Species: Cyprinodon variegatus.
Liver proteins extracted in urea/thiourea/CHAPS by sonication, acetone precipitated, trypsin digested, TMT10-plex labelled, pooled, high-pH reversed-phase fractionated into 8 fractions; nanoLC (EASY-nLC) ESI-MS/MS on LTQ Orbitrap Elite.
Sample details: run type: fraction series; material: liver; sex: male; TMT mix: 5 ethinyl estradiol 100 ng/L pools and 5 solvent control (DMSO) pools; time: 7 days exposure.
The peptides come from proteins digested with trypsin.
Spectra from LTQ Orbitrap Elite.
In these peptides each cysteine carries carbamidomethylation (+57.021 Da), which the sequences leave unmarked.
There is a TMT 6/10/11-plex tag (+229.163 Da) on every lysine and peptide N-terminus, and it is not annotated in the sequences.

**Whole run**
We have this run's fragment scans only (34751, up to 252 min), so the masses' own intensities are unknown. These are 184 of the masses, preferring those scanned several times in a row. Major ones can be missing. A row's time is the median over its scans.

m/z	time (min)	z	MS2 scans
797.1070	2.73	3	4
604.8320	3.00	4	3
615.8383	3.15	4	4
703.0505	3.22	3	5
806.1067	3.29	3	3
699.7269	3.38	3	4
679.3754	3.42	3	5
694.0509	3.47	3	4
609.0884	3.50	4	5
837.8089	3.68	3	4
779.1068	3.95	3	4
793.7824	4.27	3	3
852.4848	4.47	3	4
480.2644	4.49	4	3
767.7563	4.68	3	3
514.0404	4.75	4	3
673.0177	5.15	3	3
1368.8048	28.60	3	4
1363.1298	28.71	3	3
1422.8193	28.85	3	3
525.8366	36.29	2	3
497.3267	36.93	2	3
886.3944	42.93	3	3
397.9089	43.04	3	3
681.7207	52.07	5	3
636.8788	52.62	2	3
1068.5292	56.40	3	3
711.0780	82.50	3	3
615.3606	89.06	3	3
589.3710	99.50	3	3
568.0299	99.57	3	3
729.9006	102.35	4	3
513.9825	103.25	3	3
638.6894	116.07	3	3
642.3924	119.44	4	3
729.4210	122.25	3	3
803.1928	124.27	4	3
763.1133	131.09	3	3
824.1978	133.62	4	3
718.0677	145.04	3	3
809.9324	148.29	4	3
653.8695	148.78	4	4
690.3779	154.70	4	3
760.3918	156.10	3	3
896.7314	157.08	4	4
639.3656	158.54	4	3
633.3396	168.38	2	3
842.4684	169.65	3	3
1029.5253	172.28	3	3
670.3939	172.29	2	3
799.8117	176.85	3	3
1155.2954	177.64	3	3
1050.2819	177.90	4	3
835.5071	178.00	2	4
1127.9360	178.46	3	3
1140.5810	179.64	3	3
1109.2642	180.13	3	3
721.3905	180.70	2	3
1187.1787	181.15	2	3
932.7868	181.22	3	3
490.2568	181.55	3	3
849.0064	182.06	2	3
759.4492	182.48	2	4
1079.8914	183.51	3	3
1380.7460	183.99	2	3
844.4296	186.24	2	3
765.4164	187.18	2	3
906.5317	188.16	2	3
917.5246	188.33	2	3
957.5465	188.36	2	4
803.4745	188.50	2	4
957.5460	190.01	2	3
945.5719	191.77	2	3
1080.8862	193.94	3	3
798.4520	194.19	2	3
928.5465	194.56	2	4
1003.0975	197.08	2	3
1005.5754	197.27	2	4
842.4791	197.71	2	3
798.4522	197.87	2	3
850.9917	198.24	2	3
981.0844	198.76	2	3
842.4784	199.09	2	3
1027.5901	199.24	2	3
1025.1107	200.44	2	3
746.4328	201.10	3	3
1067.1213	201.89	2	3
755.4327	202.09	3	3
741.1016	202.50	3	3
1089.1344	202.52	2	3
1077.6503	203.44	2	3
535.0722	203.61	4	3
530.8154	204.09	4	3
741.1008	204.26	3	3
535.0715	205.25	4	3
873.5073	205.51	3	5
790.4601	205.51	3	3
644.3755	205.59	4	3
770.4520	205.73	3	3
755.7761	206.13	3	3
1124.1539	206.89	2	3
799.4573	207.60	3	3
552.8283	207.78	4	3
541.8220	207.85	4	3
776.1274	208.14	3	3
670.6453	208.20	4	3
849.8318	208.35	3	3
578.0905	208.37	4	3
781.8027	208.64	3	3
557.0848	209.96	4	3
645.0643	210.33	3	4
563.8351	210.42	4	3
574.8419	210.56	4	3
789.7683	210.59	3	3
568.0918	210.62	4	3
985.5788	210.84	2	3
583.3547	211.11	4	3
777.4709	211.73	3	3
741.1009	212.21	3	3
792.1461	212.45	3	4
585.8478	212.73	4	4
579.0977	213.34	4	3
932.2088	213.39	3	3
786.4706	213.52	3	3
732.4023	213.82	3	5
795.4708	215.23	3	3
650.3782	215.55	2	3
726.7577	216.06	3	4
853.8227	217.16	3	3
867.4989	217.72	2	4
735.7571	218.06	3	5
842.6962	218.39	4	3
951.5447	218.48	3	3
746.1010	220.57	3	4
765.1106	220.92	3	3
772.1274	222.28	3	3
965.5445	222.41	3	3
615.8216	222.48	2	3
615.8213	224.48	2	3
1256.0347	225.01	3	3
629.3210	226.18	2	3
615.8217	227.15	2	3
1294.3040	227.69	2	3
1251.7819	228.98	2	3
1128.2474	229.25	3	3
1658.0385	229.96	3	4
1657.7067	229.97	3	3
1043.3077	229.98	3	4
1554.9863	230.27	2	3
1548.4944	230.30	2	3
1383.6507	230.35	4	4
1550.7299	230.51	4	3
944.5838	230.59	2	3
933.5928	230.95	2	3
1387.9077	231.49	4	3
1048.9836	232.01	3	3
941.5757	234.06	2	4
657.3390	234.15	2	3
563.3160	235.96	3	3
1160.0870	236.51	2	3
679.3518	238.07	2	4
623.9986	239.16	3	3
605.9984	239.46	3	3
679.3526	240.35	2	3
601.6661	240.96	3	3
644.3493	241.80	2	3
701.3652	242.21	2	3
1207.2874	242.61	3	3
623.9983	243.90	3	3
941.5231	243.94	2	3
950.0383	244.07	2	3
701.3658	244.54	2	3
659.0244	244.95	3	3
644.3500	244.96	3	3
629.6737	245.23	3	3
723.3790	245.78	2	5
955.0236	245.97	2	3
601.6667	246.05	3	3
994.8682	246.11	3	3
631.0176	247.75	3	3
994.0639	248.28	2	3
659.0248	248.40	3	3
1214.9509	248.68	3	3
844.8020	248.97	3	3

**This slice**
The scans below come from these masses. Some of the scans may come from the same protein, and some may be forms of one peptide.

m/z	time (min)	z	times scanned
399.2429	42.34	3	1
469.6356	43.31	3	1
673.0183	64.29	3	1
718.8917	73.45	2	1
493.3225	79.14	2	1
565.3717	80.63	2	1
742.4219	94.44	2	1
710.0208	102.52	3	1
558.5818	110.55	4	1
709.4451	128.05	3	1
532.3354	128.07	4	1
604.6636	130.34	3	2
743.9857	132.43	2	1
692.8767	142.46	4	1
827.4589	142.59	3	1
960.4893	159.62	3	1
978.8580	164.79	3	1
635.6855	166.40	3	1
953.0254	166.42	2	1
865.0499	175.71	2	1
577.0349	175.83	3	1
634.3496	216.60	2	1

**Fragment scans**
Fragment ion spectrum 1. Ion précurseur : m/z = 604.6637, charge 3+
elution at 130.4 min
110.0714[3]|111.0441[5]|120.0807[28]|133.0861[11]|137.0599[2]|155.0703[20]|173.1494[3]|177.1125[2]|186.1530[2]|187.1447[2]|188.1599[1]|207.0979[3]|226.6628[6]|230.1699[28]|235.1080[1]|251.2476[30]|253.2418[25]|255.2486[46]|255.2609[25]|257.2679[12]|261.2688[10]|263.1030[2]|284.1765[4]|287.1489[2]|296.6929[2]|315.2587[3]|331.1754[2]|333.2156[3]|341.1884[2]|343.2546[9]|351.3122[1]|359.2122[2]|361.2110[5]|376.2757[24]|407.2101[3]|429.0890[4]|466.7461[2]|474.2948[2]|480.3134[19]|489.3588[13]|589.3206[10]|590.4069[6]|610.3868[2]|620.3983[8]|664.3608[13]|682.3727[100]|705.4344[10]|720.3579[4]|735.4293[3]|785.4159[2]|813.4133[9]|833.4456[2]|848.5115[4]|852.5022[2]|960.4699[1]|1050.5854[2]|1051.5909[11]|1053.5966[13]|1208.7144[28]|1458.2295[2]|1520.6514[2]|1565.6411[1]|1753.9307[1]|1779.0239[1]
Rank 1: LHSDMFFDTLK (very strong)
From: Glycine cleavage system P protein (A0A3Q2D4F9)
Labelled peaks:
110.0714	imm H
120.0807	imm F
230.1699	intact tag
235.1080	int FD-CO
263.1030	int FD
284.1765	b3 2+
315.2587	a1
343.2546	b1
376.2757	y1
407.2101	b5 2+
480.3134	b2
489.3588	y2
590.4069	y3
664.3608	b4-H2O
682.3727	b4
705.4344	y4
785.4159	a5
813.4133	b5
852.5022	y5

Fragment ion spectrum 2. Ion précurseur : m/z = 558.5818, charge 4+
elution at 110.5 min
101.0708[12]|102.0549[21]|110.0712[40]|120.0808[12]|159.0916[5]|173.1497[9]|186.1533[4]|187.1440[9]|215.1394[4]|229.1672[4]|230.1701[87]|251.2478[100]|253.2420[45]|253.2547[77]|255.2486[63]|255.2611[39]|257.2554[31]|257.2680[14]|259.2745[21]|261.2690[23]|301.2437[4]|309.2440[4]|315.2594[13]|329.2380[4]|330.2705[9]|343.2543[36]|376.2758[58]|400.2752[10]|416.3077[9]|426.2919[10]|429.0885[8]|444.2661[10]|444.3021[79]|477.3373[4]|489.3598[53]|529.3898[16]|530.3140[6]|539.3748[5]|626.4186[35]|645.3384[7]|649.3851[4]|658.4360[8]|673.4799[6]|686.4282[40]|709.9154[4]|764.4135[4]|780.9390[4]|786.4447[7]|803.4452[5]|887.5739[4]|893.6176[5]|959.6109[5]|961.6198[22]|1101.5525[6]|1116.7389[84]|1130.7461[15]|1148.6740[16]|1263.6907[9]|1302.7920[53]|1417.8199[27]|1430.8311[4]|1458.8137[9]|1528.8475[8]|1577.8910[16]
Rank 1: LTIEQN(+0.98)GDKFHIK (very strong)
From: Cellular retinoic acid-binding protein 1 (A0A3Q2D048)
Labelled peaks:
101.0708	imm Q
102.0549	imm E
110.0712	imm H
120.0808	imm F
230.1701	intact tag
315.2594	a1
343.2543	b1
376.2758	y1
416.3077	a2
426.2919	b2-H2O
444.3021	b2
489.3598	y2
529.3898	a3
530.3140	int GDK
539.3748	b3-H2O
626.4186	y3
645.3384	int N(+0.98)GDK
658.4360	a4
686.4282	b4
803.4452	b10 2+
1101.5525	b8
1130.7461	y5
1302.7920	y7
1417.8199	y8
1430.8311	a9
1458.8137	b9
1528.8475	y9-NH3

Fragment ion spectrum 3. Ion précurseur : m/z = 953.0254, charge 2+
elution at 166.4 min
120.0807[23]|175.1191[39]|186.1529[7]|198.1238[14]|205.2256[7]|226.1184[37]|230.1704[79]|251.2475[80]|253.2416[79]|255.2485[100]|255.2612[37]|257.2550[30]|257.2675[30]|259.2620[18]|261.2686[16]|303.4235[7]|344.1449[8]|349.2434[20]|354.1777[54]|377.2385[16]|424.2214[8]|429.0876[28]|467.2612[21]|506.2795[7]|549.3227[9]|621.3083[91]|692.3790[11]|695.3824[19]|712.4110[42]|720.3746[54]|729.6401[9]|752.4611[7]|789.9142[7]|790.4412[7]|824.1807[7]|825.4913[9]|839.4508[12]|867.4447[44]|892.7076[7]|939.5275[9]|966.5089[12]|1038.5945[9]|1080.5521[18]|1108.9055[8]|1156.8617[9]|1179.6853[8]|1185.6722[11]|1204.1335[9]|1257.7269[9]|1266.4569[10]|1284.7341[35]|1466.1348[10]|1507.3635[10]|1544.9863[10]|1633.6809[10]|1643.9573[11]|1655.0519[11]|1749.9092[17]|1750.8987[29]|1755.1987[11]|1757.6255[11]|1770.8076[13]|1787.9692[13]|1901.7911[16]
Rank 1: FEDVFVNIPQQLAR (very strong)
From: NADH dehydrogenase [ubiquinone] 1 alpha subcomplex subunit 9, mitochondrial (A0A3Q2CG46)
Labelled peaks:
120.0807	imm F
175.1191	y1
230.1704	intact tag
344.1449	int EDV
349.2434	a1
354.1777	int PQQ
377.2385	b1
467.2612	int IPQQ
506.2795	b2
621.3083	b3
692.3790	a4
695.3824	y6-NH3
712.4110	y6
720.3746	b4
825.4913	y7
839.4508	a5
867.4447	b5
939.5275	y8
966.5089	b6
1038.5945	y9
1080.5521	b7
1185.6722	y10
1284.7341	y11

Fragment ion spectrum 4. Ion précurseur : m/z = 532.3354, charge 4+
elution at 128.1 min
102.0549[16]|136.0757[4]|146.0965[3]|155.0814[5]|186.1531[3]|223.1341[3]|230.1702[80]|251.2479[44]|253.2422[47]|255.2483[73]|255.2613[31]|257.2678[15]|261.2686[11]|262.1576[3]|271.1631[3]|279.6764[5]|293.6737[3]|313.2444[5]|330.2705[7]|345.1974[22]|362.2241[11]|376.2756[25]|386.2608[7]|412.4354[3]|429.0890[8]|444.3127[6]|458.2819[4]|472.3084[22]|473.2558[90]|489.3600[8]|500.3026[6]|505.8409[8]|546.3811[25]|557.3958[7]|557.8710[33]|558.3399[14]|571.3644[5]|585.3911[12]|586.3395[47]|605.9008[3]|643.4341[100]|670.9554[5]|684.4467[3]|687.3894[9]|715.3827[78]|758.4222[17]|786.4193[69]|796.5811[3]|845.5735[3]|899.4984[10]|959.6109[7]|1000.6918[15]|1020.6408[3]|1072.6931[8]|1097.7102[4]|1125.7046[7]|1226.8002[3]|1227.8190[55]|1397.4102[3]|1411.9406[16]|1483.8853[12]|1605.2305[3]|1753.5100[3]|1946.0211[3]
Rank 1: DQIEAILNKPGLK (very strong)
From: aldose reductase (A0A3Q2FHM3)
Labelled peaks:
102.0549	imm E
155.0814	int PG
230.1702	intact tag
345.1974	b1
376.2756	y1
444.3127	int NK-CO
472.3084	int NK
473.2558	b2
489.3600	y2
546.3811	y3
557.8710	y6 2+
558.3399	a3
585.3911	int LNK
586.3395	b3
605.9008	y7-NH3 2+
643.4341	y4
670.9554	y8 2+
687.3894	a4
715.3827	b4
758.4222	a5
786.4193	b5
899.4984	b6
1000.6918	y5
1097.7102	y6-NH3
1227.8190	y7
1411.9406	y9
1483.8853	b9

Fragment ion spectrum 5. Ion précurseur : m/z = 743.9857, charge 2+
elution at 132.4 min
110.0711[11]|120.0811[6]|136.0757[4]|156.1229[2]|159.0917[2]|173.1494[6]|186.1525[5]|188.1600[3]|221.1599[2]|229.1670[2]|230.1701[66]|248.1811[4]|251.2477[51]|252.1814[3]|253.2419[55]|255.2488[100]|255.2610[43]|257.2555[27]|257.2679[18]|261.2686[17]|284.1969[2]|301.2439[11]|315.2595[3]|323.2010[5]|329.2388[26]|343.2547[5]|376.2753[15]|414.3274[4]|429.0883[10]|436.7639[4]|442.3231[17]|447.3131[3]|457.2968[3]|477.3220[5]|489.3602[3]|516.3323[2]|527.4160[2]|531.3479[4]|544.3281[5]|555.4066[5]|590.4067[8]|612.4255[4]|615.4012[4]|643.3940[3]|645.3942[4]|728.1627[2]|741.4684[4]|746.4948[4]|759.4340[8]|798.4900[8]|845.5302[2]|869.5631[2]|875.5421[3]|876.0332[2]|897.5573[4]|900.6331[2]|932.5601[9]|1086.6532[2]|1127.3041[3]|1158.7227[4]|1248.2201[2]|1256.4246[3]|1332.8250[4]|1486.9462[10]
Rank 1: VLIGEGVLTK (very strong)
From: Pleckstrin homology domain-containing family F member 2 (A0A3Q2G3D4)
Labelled peaks:
230.1701	intact tag
301.2439	a1
329.2388	b1
376.2753	y1
414.3274	a2
442.3231	b2
477.3220	y2
527.4160	a3
555.4066	b3
590.4067	y3
612.4255	b4
741.4684	b5
746.4948	y5
798.4900	b6
869.5631	a7
875.5421	y6
897.5573	b7
932.5601	y7
1158.7227	y9

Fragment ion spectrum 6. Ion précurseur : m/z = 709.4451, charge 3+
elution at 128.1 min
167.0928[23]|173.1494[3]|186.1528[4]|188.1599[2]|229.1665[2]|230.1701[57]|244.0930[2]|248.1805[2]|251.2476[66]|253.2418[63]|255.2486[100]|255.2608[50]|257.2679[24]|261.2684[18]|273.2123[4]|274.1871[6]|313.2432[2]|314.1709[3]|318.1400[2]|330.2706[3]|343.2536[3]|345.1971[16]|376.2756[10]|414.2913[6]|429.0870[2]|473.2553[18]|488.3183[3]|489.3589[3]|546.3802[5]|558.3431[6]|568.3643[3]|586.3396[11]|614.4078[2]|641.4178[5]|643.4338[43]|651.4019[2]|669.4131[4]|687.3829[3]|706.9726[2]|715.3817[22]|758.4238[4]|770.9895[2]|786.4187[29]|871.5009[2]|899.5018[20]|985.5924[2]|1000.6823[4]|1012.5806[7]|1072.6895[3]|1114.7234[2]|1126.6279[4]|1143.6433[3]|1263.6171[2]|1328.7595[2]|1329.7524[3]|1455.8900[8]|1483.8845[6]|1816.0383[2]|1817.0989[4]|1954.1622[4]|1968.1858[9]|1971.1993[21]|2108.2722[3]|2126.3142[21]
Same neutral mass as scan 4, at another charge and at about the same time. Recurring here: that scan's b5, b6, b9, y1, y2, y3, y4 and y5.
Rank 1: DQIEAILNKPGLK (very strong)
From: aldose reductase (A0A3Q2FHM3)
Labelled peaks:
230.1701	intact tag
314.1709	int IEA
345.1971	b1
376.2756	y1
473.2553	b2
489.3589	y2
546.3802	y3
558.3431	a3
586.3396	b3
614.4078	y7 2+
643.4338	y4
687.3829	a4
715.3817	b4
758.4238	a5
770.9895	y10 2+
786.4187	b5
871.5009	a6
899.5018	b6
1000.6823	y5
1012.5806	b7
1114.7234	y6
1126.6279	b8
1455.8900	a9
1483.8845	b9
2126.3142	p

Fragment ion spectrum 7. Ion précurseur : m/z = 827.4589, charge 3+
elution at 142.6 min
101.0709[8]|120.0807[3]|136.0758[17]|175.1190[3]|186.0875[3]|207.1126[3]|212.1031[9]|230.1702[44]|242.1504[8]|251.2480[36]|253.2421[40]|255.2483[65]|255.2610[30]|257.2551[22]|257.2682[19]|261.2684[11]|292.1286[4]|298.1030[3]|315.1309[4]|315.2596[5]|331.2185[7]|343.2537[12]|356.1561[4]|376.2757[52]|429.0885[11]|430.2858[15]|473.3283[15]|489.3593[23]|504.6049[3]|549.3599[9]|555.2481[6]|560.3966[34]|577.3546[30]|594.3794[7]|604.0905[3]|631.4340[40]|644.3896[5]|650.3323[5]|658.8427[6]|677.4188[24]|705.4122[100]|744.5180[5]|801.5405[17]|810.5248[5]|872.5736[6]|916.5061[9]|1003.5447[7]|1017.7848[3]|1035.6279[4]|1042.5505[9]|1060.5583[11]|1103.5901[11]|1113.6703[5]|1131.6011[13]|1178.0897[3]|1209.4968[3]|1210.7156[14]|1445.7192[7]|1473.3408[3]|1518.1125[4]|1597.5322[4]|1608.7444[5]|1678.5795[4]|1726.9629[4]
Rank 1: ISFQPNSGAQGEYAGLAAIK (very strong)
From: Glycine cleavage system P protein (A0A3Q2D4F9)
Labelled peaks:
101.0709	imm Q
120.0807	imm F
136.0758	imm Y
186.0875	int QG
212.1031	int PN
230.1702	intact tag
242.1504	int AGL
292.1286	int YAG
315.1309	int QGE
315.2596	a1
343.2537	b1
356.1561	int PNSG
376.2757	y1
430.2858	b2
489.3593	y2
549.3599	a3
555.2481	int PNSGAQ
560.3966	y3
577.3546	b3
631.4340	y4
677.4188	a4
705.4122	b4
744.5180	y5
801.5405	y6
872.5736	y7
916.5061	b6
1003.5447	b7
1042.5505	b8-H2O
1060.5583	b8
1131.6011	b9
1445.7192	b12

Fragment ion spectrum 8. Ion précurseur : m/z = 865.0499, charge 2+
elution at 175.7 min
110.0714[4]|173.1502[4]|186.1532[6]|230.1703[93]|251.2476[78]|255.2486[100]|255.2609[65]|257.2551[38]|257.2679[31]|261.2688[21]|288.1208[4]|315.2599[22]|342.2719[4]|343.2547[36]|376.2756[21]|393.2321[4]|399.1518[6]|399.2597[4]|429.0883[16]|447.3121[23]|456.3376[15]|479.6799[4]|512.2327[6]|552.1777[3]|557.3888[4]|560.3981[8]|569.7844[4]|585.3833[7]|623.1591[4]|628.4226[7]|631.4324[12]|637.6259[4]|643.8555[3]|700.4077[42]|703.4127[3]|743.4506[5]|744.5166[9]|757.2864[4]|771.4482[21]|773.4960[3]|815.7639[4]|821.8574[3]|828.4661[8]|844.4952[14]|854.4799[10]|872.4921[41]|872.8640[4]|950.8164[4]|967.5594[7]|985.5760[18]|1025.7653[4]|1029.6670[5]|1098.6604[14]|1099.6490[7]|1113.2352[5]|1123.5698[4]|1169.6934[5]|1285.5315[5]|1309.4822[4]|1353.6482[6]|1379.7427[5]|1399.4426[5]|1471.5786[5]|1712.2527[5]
Rank 1: LLEDATILAIAK (very strong)
From: aldose reductase (A0A3Q2FHM3)
Labelled peaks:
230.1703	intact tag
288.1208	int DAT
315.2599	a1
343.2547	b1
376.2756	y1
399.2597	int ATIL
447.3121	y2
456.3376	b2
557.3888	a3
560.3981	y3
585.3833	b3
631.4324	y4
700.4077	b4
743.4506	a5
744.5166	y5
771.4482	b5
844.4952	a6
854.4799	b6-H2O
872.4921	b6
967.5594	b7-H2O
985.5760	b7
1098.6604	b8
1169.6934	b9

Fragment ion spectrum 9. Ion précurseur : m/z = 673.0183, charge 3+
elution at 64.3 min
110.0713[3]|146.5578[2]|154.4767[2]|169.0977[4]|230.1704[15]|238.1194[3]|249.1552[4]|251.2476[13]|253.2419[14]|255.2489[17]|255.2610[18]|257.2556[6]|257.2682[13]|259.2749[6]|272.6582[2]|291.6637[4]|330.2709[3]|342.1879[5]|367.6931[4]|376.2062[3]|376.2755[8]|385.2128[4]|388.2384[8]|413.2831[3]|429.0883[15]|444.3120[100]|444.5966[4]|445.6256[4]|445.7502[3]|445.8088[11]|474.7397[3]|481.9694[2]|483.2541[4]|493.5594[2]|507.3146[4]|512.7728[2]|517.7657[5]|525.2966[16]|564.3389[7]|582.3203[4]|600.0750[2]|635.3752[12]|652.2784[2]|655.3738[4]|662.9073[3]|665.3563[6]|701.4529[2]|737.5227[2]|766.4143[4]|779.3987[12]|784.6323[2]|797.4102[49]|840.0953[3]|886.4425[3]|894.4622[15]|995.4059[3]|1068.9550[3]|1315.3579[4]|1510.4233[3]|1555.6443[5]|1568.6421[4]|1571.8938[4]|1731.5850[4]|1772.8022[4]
Rank 1: SAHGTNPASAQMAGMK (very strong)
From: Glycine cleavage system P protein (A0A3Q2D4F9)
Labelled peaks:
110.0713	imm H
230.1704	intact tag
291.6637	b4 2+
342.1879	b5 2+
376.2755	y1
388.2384	b2
474.7397	b8-NH3 2+
483.2541	b8 2+
507.3146	y2
517.7657	b9-H2O 2+
525.2966	b3
564.3389	y3
582.3203	b4
635.3752	y4
665.3563	b5-H2O
766.4143	y5
779.3987	b6-H2O
797.4102	b6
894.4622	b7

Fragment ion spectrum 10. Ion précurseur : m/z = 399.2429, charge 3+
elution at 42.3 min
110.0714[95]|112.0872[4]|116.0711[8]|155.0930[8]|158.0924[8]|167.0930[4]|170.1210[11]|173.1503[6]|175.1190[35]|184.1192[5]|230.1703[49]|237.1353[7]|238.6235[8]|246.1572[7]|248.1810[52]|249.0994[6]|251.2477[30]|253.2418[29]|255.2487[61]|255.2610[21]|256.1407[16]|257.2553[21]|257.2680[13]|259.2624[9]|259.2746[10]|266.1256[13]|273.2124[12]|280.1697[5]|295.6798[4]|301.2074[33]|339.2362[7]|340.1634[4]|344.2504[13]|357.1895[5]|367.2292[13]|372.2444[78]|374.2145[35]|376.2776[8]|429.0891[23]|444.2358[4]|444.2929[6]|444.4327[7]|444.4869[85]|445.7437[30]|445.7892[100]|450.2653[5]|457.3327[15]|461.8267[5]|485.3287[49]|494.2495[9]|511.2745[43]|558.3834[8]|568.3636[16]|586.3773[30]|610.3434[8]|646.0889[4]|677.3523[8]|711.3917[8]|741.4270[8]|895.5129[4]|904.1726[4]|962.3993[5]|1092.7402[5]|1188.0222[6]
Rank 1: AALTVHQAR (very strong)
From: RUS family member 1 (A0A3Q2E273)
Labelled peaks:
110.0714	imm H
112.0872	imm R-NH3
158.0924	y1-NH3
175.1190	y1
230.1703	intact tag
237.1353	int VH
246.1572	y2
256.1407	y4 2+
266.1256	int HQ
273.2124	a1
301.2074	b1
344.2504	a2
357.1895	y3-NH3
372.2444	b2
374.2145	y3
457.3327	a3
485.3287	b3
494.2495	y4-NH3
511.2745	y4
558.3834	a4
568.3636	b4-H2O
586.3773	b4
610.3434	y5
711.3917	y6
895.5129	y8

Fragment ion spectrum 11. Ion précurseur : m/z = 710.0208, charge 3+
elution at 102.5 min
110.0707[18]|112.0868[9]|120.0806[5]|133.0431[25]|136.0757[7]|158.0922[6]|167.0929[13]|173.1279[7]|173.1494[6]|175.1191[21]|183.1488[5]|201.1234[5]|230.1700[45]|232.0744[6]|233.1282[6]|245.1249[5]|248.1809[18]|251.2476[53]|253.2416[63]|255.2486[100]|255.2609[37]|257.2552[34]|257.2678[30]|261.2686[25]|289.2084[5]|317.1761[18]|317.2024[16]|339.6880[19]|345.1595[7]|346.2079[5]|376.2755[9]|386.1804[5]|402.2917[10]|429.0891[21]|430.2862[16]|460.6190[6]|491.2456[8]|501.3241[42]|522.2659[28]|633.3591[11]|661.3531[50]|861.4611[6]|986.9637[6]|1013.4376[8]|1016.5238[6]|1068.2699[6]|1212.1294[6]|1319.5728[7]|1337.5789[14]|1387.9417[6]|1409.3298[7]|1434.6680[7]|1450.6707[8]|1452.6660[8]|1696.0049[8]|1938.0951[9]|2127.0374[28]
Rank 1: SLACISSSNWDRPYSR (very strong)
From: Glycine cleavage system P protein (A0A3Q2D4F9)
Labelled peaks:
112.0868	imm R-NH3
133.0431	imm C(cam)
136.0757	imm Y
158.0922	y1-NH3
175.1191	y1
230.1700	intact tag
245.1249	y2-NH3
289.2084	a1
317.2024	b1
339.6880	y5 2+
345.1595	int LAC
402.2917	a2
430.2862	b2
501.3241	b3
522.2659	y4
633.3591	a4
661.3531	b4
1337.5789	y11-NH3
1450.6707	b11

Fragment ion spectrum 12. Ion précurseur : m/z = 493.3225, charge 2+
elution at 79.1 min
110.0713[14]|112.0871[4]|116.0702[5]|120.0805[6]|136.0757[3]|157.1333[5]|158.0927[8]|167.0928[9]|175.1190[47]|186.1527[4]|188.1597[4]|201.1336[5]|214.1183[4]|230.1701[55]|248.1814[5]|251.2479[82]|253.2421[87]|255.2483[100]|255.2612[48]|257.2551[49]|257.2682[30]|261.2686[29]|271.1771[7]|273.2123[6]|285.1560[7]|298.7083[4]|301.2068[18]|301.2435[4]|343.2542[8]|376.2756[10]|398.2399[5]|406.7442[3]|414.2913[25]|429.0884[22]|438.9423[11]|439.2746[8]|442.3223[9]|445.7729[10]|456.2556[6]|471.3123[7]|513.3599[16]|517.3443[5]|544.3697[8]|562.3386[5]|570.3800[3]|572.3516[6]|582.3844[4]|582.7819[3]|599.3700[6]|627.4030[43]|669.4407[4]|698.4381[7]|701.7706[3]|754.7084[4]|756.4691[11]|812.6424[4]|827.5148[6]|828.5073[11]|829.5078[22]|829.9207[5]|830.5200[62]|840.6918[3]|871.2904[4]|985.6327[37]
Rank 1: AIVNAIR (moderate)
From: NADH dehydrogenase [ubiquinone] 1 alpha subcomplex subunit 9, mitochondrial (A0A3Q2CG46), if the peptide is right
Labelled peaks:
112.0871	imm R-NH3
158.0927	y1-NH3
175.1190	y1
230.1701	intact tag
271.1771	y2-NH3
273.2123	a1
301.2068	b1
414.2913	b2
456.2556	y4-NH3
513.3599	b3
572.3516	y5
627.4030	b4
698.4381	b5
985.6327	p

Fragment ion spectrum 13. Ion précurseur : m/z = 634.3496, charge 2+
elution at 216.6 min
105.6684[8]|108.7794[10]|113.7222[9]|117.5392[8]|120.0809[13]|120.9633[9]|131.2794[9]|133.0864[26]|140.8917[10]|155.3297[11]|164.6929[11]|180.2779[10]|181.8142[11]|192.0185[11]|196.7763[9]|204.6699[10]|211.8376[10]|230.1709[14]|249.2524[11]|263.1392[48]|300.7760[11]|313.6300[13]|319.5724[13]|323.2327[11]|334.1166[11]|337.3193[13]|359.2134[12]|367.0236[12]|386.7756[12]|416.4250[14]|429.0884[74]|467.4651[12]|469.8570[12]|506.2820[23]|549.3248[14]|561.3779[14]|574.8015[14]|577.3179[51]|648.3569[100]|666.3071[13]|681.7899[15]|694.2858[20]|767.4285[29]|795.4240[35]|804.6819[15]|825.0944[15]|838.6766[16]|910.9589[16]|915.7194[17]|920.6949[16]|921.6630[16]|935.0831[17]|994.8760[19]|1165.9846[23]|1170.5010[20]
Rank 1: EFAAFPLPF (very strong)
From: Glycine cleavage system P protein (A0A3Q2D4F9)
Labelled peaks:
120.0809	imm F
230.1709	intact tag
263.1392	y2
359.2134	b1
506.2820	b2
549.3248	a3
577.3179	b3
648.3569	b4
767.4285	a5
795.4240	b5

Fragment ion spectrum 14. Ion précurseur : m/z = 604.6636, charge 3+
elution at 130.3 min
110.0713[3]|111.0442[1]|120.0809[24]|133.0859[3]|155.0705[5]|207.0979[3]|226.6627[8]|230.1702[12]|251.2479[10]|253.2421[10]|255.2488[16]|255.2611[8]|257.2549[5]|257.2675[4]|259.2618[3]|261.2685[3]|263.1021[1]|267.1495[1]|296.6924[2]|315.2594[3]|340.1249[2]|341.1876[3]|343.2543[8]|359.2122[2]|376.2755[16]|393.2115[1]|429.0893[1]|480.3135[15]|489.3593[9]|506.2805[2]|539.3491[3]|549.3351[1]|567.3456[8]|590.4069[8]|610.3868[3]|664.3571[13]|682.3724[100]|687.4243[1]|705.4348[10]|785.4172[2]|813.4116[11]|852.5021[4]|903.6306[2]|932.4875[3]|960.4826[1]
The same precursor as scan 1 and at about the same time. Shared peaks include that scan's b2, b4, b5, y1, y2, y3, y4 and y5.
Rank 1: LHSDMFFDTLK (very strong)
From: Glycine cleavage system P protein (A0A3Q2D4F9)
Labelled peaks:
110.0713	imm H
120.0809	imm F
230.1702	intact tag
263.1021	int FD
315.2594	a1
340.1249	int HSD
343.2543	b1
376.2755	y1
480.3135	b2
489.3593	y2
539.3491	a3
549.3351	b3-H2O
567.3456	b3
590.4069	y3
664.3571	b4-H2O
682.3724	b4
687.4243	y4-H2O
705.4348	y4
785.4172	a5
813.4116	b5
852.5021	y5
932.4875	a6
960.4826	b6

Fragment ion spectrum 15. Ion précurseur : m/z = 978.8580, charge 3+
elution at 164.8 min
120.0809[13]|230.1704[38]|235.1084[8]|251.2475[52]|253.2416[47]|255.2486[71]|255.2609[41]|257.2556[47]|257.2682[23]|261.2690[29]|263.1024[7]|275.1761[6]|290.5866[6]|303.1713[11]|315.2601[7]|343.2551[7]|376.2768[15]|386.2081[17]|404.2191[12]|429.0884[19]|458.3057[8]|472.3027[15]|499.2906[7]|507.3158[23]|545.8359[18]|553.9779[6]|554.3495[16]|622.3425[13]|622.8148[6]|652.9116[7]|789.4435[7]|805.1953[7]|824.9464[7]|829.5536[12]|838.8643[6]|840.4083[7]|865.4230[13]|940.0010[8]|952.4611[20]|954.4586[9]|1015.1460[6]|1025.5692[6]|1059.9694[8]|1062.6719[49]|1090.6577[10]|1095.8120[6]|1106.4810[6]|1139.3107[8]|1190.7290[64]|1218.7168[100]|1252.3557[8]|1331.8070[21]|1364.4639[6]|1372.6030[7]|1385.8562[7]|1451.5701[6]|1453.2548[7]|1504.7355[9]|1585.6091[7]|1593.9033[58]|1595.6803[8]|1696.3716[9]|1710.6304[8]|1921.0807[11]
Rank 1: IKENFQLFDFELSQDDMK (very strong)
From: aldose reductase (A0A3Q2FHM3)
Labelled peaks:
120.0809	imm F
230.1704	intact tag
315.2601	a1
343.2551	b1
376.2768	y1
472.3027	b4 2+
507.3158	y2
545.8359	b5 2+
622.3425	y3
829.5536	b3
865.4230	y5
952.4611	y6
1062.6719	a5
1090.6577	b5
1190.7290	a6
1218.7168	b6
1331.8070	b7
1593.9033	b9

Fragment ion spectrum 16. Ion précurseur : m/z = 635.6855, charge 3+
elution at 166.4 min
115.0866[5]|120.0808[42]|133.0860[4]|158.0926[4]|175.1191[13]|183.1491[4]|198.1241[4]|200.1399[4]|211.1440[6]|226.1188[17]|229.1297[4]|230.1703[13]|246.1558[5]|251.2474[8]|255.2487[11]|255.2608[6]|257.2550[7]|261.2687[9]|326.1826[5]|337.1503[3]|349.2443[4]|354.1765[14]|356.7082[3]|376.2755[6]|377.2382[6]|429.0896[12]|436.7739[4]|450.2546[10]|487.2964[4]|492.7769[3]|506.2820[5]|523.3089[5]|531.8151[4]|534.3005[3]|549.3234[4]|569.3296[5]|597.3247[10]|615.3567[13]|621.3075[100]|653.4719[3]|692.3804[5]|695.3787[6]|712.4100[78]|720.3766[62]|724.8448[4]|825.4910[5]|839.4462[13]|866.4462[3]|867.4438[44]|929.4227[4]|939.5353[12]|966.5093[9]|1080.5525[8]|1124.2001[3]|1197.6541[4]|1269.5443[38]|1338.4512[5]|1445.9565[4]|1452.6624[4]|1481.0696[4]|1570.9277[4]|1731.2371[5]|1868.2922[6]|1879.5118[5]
Same neutral mass as scan 3, in a different charge state and at about the same time. The peaks in common include scan 3's b4, b5, b6, b7, y1, y6, y7 and y8.
Rank 1: FEDVFVNIPQQLAR (very strong)
From: NADH dehydrogenase [ubiquinone] 1 alpha subcomplex subunit 9, mitochondrial (A0A3Q2CG46)
Labelled peaks:
120.0808	imm F
158.0926	y1-NH3
175.1191	y1
183.1491	int IP-CO
198.1241	int PQ-CO
211.1440	int IP
226.1188	int PQ
229.1297	y2-NH3
230.1703	intact tag
246.1558	y2
349.2443	a1
354.1765	int PQQ
356.7082	y6 2+
377.2382	b1
487.2964	y4
506.2820	b2
615.3567	y5
621.3075	b3
692.3804	a4
695.3787	y6-NH3
712.4100	y6
720.3766	b4
825.4910	y7
839.4462	a5
867.4438	b5
939.5353	y8
966.5093	b6
1080.5525	b7

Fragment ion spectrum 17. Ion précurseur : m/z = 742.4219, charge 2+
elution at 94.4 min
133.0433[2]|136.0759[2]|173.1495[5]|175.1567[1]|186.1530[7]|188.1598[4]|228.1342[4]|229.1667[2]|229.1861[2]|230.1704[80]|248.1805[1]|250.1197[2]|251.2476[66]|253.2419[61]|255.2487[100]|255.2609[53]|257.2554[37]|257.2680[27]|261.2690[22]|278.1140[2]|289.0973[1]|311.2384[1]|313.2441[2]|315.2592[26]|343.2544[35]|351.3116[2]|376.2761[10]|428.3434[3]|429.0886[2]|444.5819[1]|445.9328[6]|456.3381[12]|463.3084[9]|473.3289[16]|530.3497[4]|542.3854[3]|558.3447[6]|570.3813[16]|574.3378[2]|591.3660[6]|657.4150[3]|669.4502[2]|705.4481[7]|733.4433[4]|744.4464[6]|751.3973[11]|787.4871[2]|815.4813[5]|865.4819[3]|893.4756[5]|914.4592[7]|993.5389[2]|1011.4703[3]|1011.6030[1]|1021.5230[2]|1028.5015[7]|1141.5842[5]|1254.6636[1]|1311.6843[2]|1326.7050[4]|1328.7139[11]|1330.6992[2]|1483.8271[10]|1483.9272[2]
Rank 1: LINYCQSK (very strong)
From: aldose reductase (A0A3Q2FHM3)
Labelled peaks:
133.0433	imm C(cam)
136.0759	imm Y
230.1704	intact tag
315.2592	a1
343.2544	b1
376.2761	y1
428.3434	a2
456.3381	b2
463.3084	y2
542.3854	a3
570.3813	b3
574.3378	y3-NH3
591.3660	y3
705.4481	a4
733.4433	b4
751.3973	y4
865.4819	a5
893.4756	b5
914.4592	y5
1011.4703	y6-NH3
1028.5015	y6
1141.5842	y7
1483.8271	p
Likely also present: GTGIVSAPVPK, charge 2, m/z 742.47; its peaks: y2 473.3289, b4 558.3447, b5 657.4150, y4 669.4502, b6 744.4464, b7 815.4813, b9 1011.6030

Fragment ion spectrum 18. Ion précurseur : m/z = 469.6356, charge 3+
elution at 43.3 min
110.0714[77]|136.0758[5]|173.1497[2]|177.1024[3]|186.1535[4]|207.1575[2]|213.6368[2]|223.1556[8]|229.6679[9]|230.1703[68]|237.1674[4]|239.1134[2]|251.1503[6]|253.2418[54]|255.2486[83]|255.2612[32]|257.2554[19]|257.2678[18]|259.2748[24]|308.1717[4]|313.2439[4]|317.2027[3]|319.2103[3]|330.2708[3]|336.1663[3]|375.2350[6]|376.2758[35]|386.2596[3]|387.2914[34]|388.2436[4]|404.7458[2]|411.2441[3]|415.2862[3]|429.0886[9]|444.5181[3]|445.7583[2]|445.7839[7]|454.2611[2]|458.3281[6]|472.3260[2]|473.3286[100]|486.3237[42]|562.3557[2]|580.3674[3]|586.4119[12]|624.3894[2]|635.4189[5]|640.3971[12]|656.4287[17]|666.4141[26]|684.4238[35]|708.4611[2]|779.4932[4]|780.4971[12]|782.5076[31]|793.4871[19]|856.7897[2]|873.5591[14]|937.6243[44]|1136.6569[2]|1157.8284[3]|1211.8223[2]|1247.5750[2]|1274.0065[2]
Rank 1: not identified

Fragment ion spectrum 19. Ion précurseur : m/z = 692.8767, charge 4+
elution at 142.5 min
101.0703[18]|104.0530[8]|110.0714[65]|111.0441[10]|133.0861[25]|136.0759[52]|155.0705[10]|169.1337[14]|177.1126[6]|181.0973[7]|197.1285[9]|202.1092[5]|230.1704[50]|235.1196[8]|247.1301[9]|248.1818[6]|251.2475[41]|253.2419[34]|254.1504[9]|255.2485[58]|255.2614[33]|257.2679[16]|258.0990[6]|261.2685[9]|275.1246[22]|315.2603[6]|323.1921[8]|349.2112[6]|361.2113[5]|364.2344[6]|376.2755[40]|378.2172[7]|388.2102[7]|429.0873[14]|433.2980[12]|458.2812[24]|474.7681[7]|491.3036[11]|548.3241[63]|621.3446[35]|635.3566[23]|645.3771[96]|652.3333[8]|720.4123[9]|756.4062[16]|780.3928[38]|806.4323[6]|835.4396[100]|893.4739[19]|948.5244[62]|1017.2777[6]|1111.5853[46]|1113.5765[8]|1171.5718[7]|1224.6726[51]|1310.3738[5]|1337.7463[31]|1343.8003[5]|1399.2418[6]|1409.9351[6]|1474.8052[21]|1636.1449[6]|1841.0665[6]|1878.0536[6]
Rank 1: LDYVDLYLIHHPVGMQPGDK (very strong)
From: aldose reductase (A0A3Q2FHM3)
Labelled peaks:
101.0703	imm Q
104.0530	imm M
110.0714	imm H
136.0759	imm Y
169.1337	int PV-CO
197.1285	int PV
230.1704	intact tag
235.1196	int HP
247.1301	int HH-CO
254.1504	int PVG
275.1246	int HH
315.2603	a1
323.1921	y4 2+
364.2344	int LIH
376.2755	y1
378.2172	y5-H2O 2+
388.2102	int IHH
458.2812	b2
491.3036	y2
548.3241	y3
621.3446	b3
645.3771	y4
720.4123	b4
756.4062	y5-NH3
806.4323	b11 2+
835.4396	b5
948.5244	b6
1111.5853	b7
1224.6726	b8
1337.7463	b9
1474.8052	b10

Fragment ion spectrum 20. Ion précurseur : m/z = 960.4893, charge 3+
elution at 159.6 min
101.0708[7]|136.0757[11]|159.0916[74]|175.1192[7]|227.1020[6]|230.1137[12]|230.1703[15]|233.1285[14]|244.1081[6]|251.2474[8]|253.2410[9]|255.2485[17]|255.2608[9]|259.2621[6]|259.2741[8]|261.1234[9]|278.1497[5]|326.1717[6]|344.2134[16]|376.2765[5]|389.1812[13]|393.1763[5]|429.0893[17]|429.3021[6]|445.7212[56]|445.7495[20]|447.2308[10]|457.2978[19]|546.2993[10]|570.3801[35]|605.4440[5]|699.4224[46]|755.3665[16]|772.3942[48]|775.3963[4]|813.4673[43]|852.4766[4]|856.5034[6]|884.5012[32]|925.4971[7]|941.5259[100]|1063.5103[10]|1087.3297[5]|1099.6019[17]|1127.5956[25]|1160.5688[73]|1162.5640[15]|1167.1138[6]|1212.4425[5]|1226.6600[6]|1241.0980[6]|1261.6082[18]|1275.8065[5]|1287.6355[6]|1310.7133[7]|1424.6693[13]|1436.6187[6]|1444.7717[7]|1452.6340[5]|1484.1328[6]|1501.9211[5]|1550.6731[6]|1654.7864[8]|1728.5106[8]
Rank 1: NLLENAGWVTQYTPYQPEVSQGR (very strong)
From: Glycine cleavage system P protein (A0A3Q2D4F9)
Labelled peaks:
101.0708	imm Q
136.0757	imm Y
159.0916	imm W
175.1192	y1
227.1020	int PE
230.1137	int TQ
230.1703	intact tag
233.1285	int PY-CO
244.1081	int GW
261.1234	int PY
326.1717	int PEV
344.2134	b1
389.1812	int PYQ
393.1763	int TQY
429.3021	a2
447.2308	y4
457.2978	b2
546.2993	y5
570.3801	b3
699.4224	b4
755.3665	y7-NH3
772.3942	y7
813.4673	b5
856.5034	a6
884.5012	b6
941.5259	b7
1063.5103	y9
1099.6019	a8
1127.5956	b8
1160.5688	y10
1226.6600	b9
1261.6082	y11
1424.6693	y12

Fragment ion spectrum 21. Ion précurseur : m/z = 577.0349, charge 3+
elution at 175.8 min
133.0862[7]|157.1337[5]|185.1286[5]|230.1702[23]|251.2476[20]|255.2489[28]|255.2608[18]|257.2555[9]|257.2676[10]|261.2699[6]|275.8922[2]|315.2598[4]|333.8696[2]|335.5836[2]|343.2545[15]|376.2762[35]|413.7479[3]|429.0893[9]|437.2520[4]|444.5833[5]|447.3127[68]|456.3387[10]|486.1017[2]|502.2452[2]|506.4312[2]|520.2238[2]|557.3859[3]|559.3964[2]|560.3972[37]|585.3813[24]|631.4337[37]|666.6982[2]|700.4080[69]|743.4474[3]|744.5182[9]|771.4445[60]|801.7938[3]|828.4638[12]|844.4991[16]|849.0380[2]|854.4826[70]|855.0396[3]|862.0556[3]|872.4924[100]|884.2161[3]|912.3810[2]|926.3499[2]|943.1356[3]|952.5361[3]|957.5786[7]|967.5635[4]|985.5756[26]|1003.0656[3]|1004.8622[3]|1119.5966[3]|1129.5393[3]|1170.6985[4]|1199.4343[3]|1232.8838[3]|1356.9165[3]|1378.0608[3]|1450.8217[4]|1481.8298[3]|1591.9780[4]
The same neutral mass as scan 8, at another charge and at about the same time. Shared peaks include that scan's b5, b6, b7, y1, y2, y3, y4 and y5.
Rank 1: LLEDATILAIAK (very strong)
From: aldose reductase (A0A3Q2FHM3)
Labelled peaks:
157.1337	int LA-CO
185.1286	int LA
230.1702	intact tag
315.2598	a1
343.2545	b1
376.2762	y1
447.3127	y2
456.3387	b2
557.3859	a3
560.3972	y3
585.3813	b3
631.4337	y4
700.4080	b4
743.4474	a5
744.5182	y5
771.4445	b5
844.4991	a6
854.4826	b6-H2O
872.4924	b6
957.5786	a7
967.5635	b7-H2O
985.5756	b7

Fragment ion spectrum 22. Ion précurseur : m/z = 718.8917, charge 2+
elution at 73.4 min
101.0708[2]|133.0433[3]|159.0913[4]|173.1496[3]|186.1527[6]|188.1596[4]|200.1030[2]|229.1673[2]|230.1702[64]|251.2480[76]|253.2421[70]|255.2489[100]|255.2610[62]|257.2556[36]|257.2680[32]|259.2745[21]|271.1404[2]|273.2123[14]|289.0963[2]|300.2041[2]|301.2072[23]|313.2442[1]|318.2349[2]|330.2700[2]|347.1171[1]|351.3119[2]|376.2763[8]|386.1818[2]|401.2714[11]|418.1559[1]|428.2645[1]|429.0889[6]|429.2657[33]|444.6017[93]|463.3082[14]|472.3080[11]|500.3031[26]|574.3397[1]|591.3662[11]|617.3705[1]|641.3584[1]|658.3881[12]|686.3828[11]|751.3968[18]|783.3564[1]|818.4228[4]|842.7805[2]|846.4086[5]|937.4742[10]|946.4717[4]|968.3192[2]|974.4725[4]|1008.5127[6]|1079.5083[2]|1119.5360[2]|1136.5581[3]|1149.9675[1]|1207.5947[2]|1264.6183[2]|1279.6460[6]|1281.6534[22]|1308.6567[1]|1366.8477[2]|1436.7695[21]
Rank 1: AQAWCQSK (very strong)
From: RAB7a, member RAS oncogene family (A0A3Q2CRC1)
Labelled peaks:
101.0708	imm Q
133.0433	imm C(cam)
159.0913	imm W
230.1702	intact tag
273.2123	a1
301.2072	b1
376.2763	y1
386.1818	int QAW
401.2714	a2
418.1559	int AWC
429.2657	b2
463.3082	y2
472.3080	a3
500.3031	b3
574.3397	y3-NH3
591.3662	y3
658.3881	a4
686.3828	b4
751.3968	y4
818.4228	a5
846.4086	b5
937.4742	y5
946.4717	a6
974.4725	b6
1008.5127	y6
1119.5360	y7-NH3
1436.7695	p

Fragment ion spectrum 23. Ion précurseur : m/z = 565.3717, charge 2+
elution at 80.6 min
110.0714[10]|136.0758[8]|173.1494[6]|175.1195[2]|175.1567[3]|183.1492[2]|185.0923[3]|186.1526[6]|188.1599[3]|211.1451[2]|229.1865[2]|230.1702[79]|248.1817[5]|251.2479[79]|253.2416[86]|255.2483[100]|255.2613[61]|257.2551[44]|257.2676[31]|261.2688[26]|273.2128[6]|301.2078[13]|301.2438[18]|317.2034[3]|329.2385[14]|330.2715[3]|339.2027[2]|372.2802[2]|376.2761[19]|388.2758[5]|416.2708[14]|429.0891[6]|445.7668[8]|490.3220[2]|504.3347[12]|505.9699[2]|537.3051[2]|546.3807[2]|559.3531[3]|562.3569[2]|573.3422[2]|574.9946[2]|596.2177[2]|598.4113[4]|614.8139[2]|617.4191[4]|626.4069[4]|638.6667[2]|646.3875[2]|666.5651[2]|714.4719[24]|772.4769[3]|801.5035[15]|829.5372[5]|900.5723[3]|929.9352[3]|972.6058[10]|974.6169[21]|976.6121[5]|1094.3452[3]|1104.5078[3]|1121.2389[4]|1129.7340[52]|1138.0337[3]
Rank 1: VSPAGLK (moderate)
From: DUF4708 domain-containing protein (A0A3Q2CN16), if the peptide is right
Labelled peaks:
230.1702	intact tag
301.2438	a1
329.2385	b1
376.2761	y1
388.2758	a2
416.2708	b2
546.3807	y3
617.4191	y4
714.4719	y5
801.5035	y6
1129.7340	p

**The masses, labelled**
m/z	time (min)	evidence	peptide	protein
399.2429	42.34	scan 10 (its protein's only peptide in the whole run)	AALTVHQAR	RUS family member 1 (A0A3Q2E273) (rests on one peptide)
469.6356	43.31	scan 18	unassigned	-
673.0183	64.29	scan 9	SAHGTNPASAQMAGMK	Glycine cleavage system P protein (A0A3Q2D4F9)
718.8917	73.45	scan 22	AQAWCQSK	RAB7a, member RAS oncogene family (A0A3Q2CRC1)
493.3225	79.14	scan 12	AIVNAIR (uncertain)	NADH dehydrogenase [ubiquinone] 1 alpha subcomplex subunit 9, mitochondrial (A0A3Q2CG46), if the peptide is right
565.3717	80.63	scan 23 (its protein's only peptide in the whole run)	VSPAGLK (uncertain)	DUF4708 domain-containing protein (A0A3Q2CN16), if the peptide is right (rests on one peptide)
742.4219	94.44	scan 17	LINYCQSK	aldose reductase (A0A3Q2FHM3)
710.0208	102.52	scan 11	SLACISSSNWDRPYSR	Glycine cleavage system P protein (A0A3Q2D4F9)
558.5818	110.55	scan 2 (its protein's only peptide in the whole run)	LTIEQN(+0.98)GDKFHIK	Cellular retinoic acid-binding protein 1 (A0A3Q2D048) (rests on one peptide)
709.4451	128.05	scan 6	DQIEAILNKPGLK	aldose reductase (A0A3Q2FHM3)
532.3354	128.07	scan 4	DQIEAILNKPGLK	aldose reductase (A0A3Q2FHM3)
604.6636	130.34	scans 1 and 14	LHSDMFFDTLK	Glycine cleavage system P protein (A0A3Q2D4F9)
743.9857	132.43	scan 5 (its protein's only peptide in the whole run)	VLIGEGVLTK	Pleckstrin homology domain-containing family F member 2 (A0A3Q2G3D4) (rests on one peptide)
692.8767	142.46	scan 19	LDYVDLYLIHHPVGMQPGDK	aldose reductase (A0A3Q2FHM3)
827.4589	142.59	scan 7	ISFQPNSGAQGEYAGLAAIK	Glycine cleavage system P protein (A0A3Q2D4F9)
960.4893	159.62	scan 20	NLLENAGWVTQYTPYQPEVSQGR	Glycine cleavage system P protein (A0A3Q2D4F9)
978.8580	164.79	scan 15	IKENFQLFDFELSQDDMK	aldose reductase (A0A3Q2FHM3)
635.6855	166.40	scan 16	FEDVFVNIPQQLAR	NADH dehydrogenase [ubiquinone] 1 alpha subcomplex subunit 9, mitochondrial (A0A3Q2CG46)
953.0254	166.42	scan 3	FEDVFVNIPQQLAR	NADH dehydrogenase [ubiquinone] 1 alpha subcomplex subunit 9, mitochondrial (A0A3Q2CG46)
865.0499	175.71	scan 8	LLEDATILAIAK	aldose reductase (A0A3Q2FHM3)
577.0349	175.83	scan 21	LLEDATILAIAK	aldose reductase (A0A3Q2FHM3)
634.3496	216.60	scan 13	EFAAFPLPF	Glycine cleavage system P protein (A0A3Q2D4F9)

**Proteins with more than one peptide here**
- Scans 1, 7, 9, 11, 13, 14 and 20: 6 peptides of Glycine cleavage system P protein (A0A3Q2D4F9). These scans cover residues 198-220, 477-487, 659-678, 697-712 and 999-1023 of its 1067 residues.
- Scans 4, 6, 8, 15, 17, 19 and 21: 5 peptides of aldose reductase (A0A3Q2FHM3). These scans cover residues 102-121, 165-177, 196-203, 228-239 and 270-287 of its 316 residues.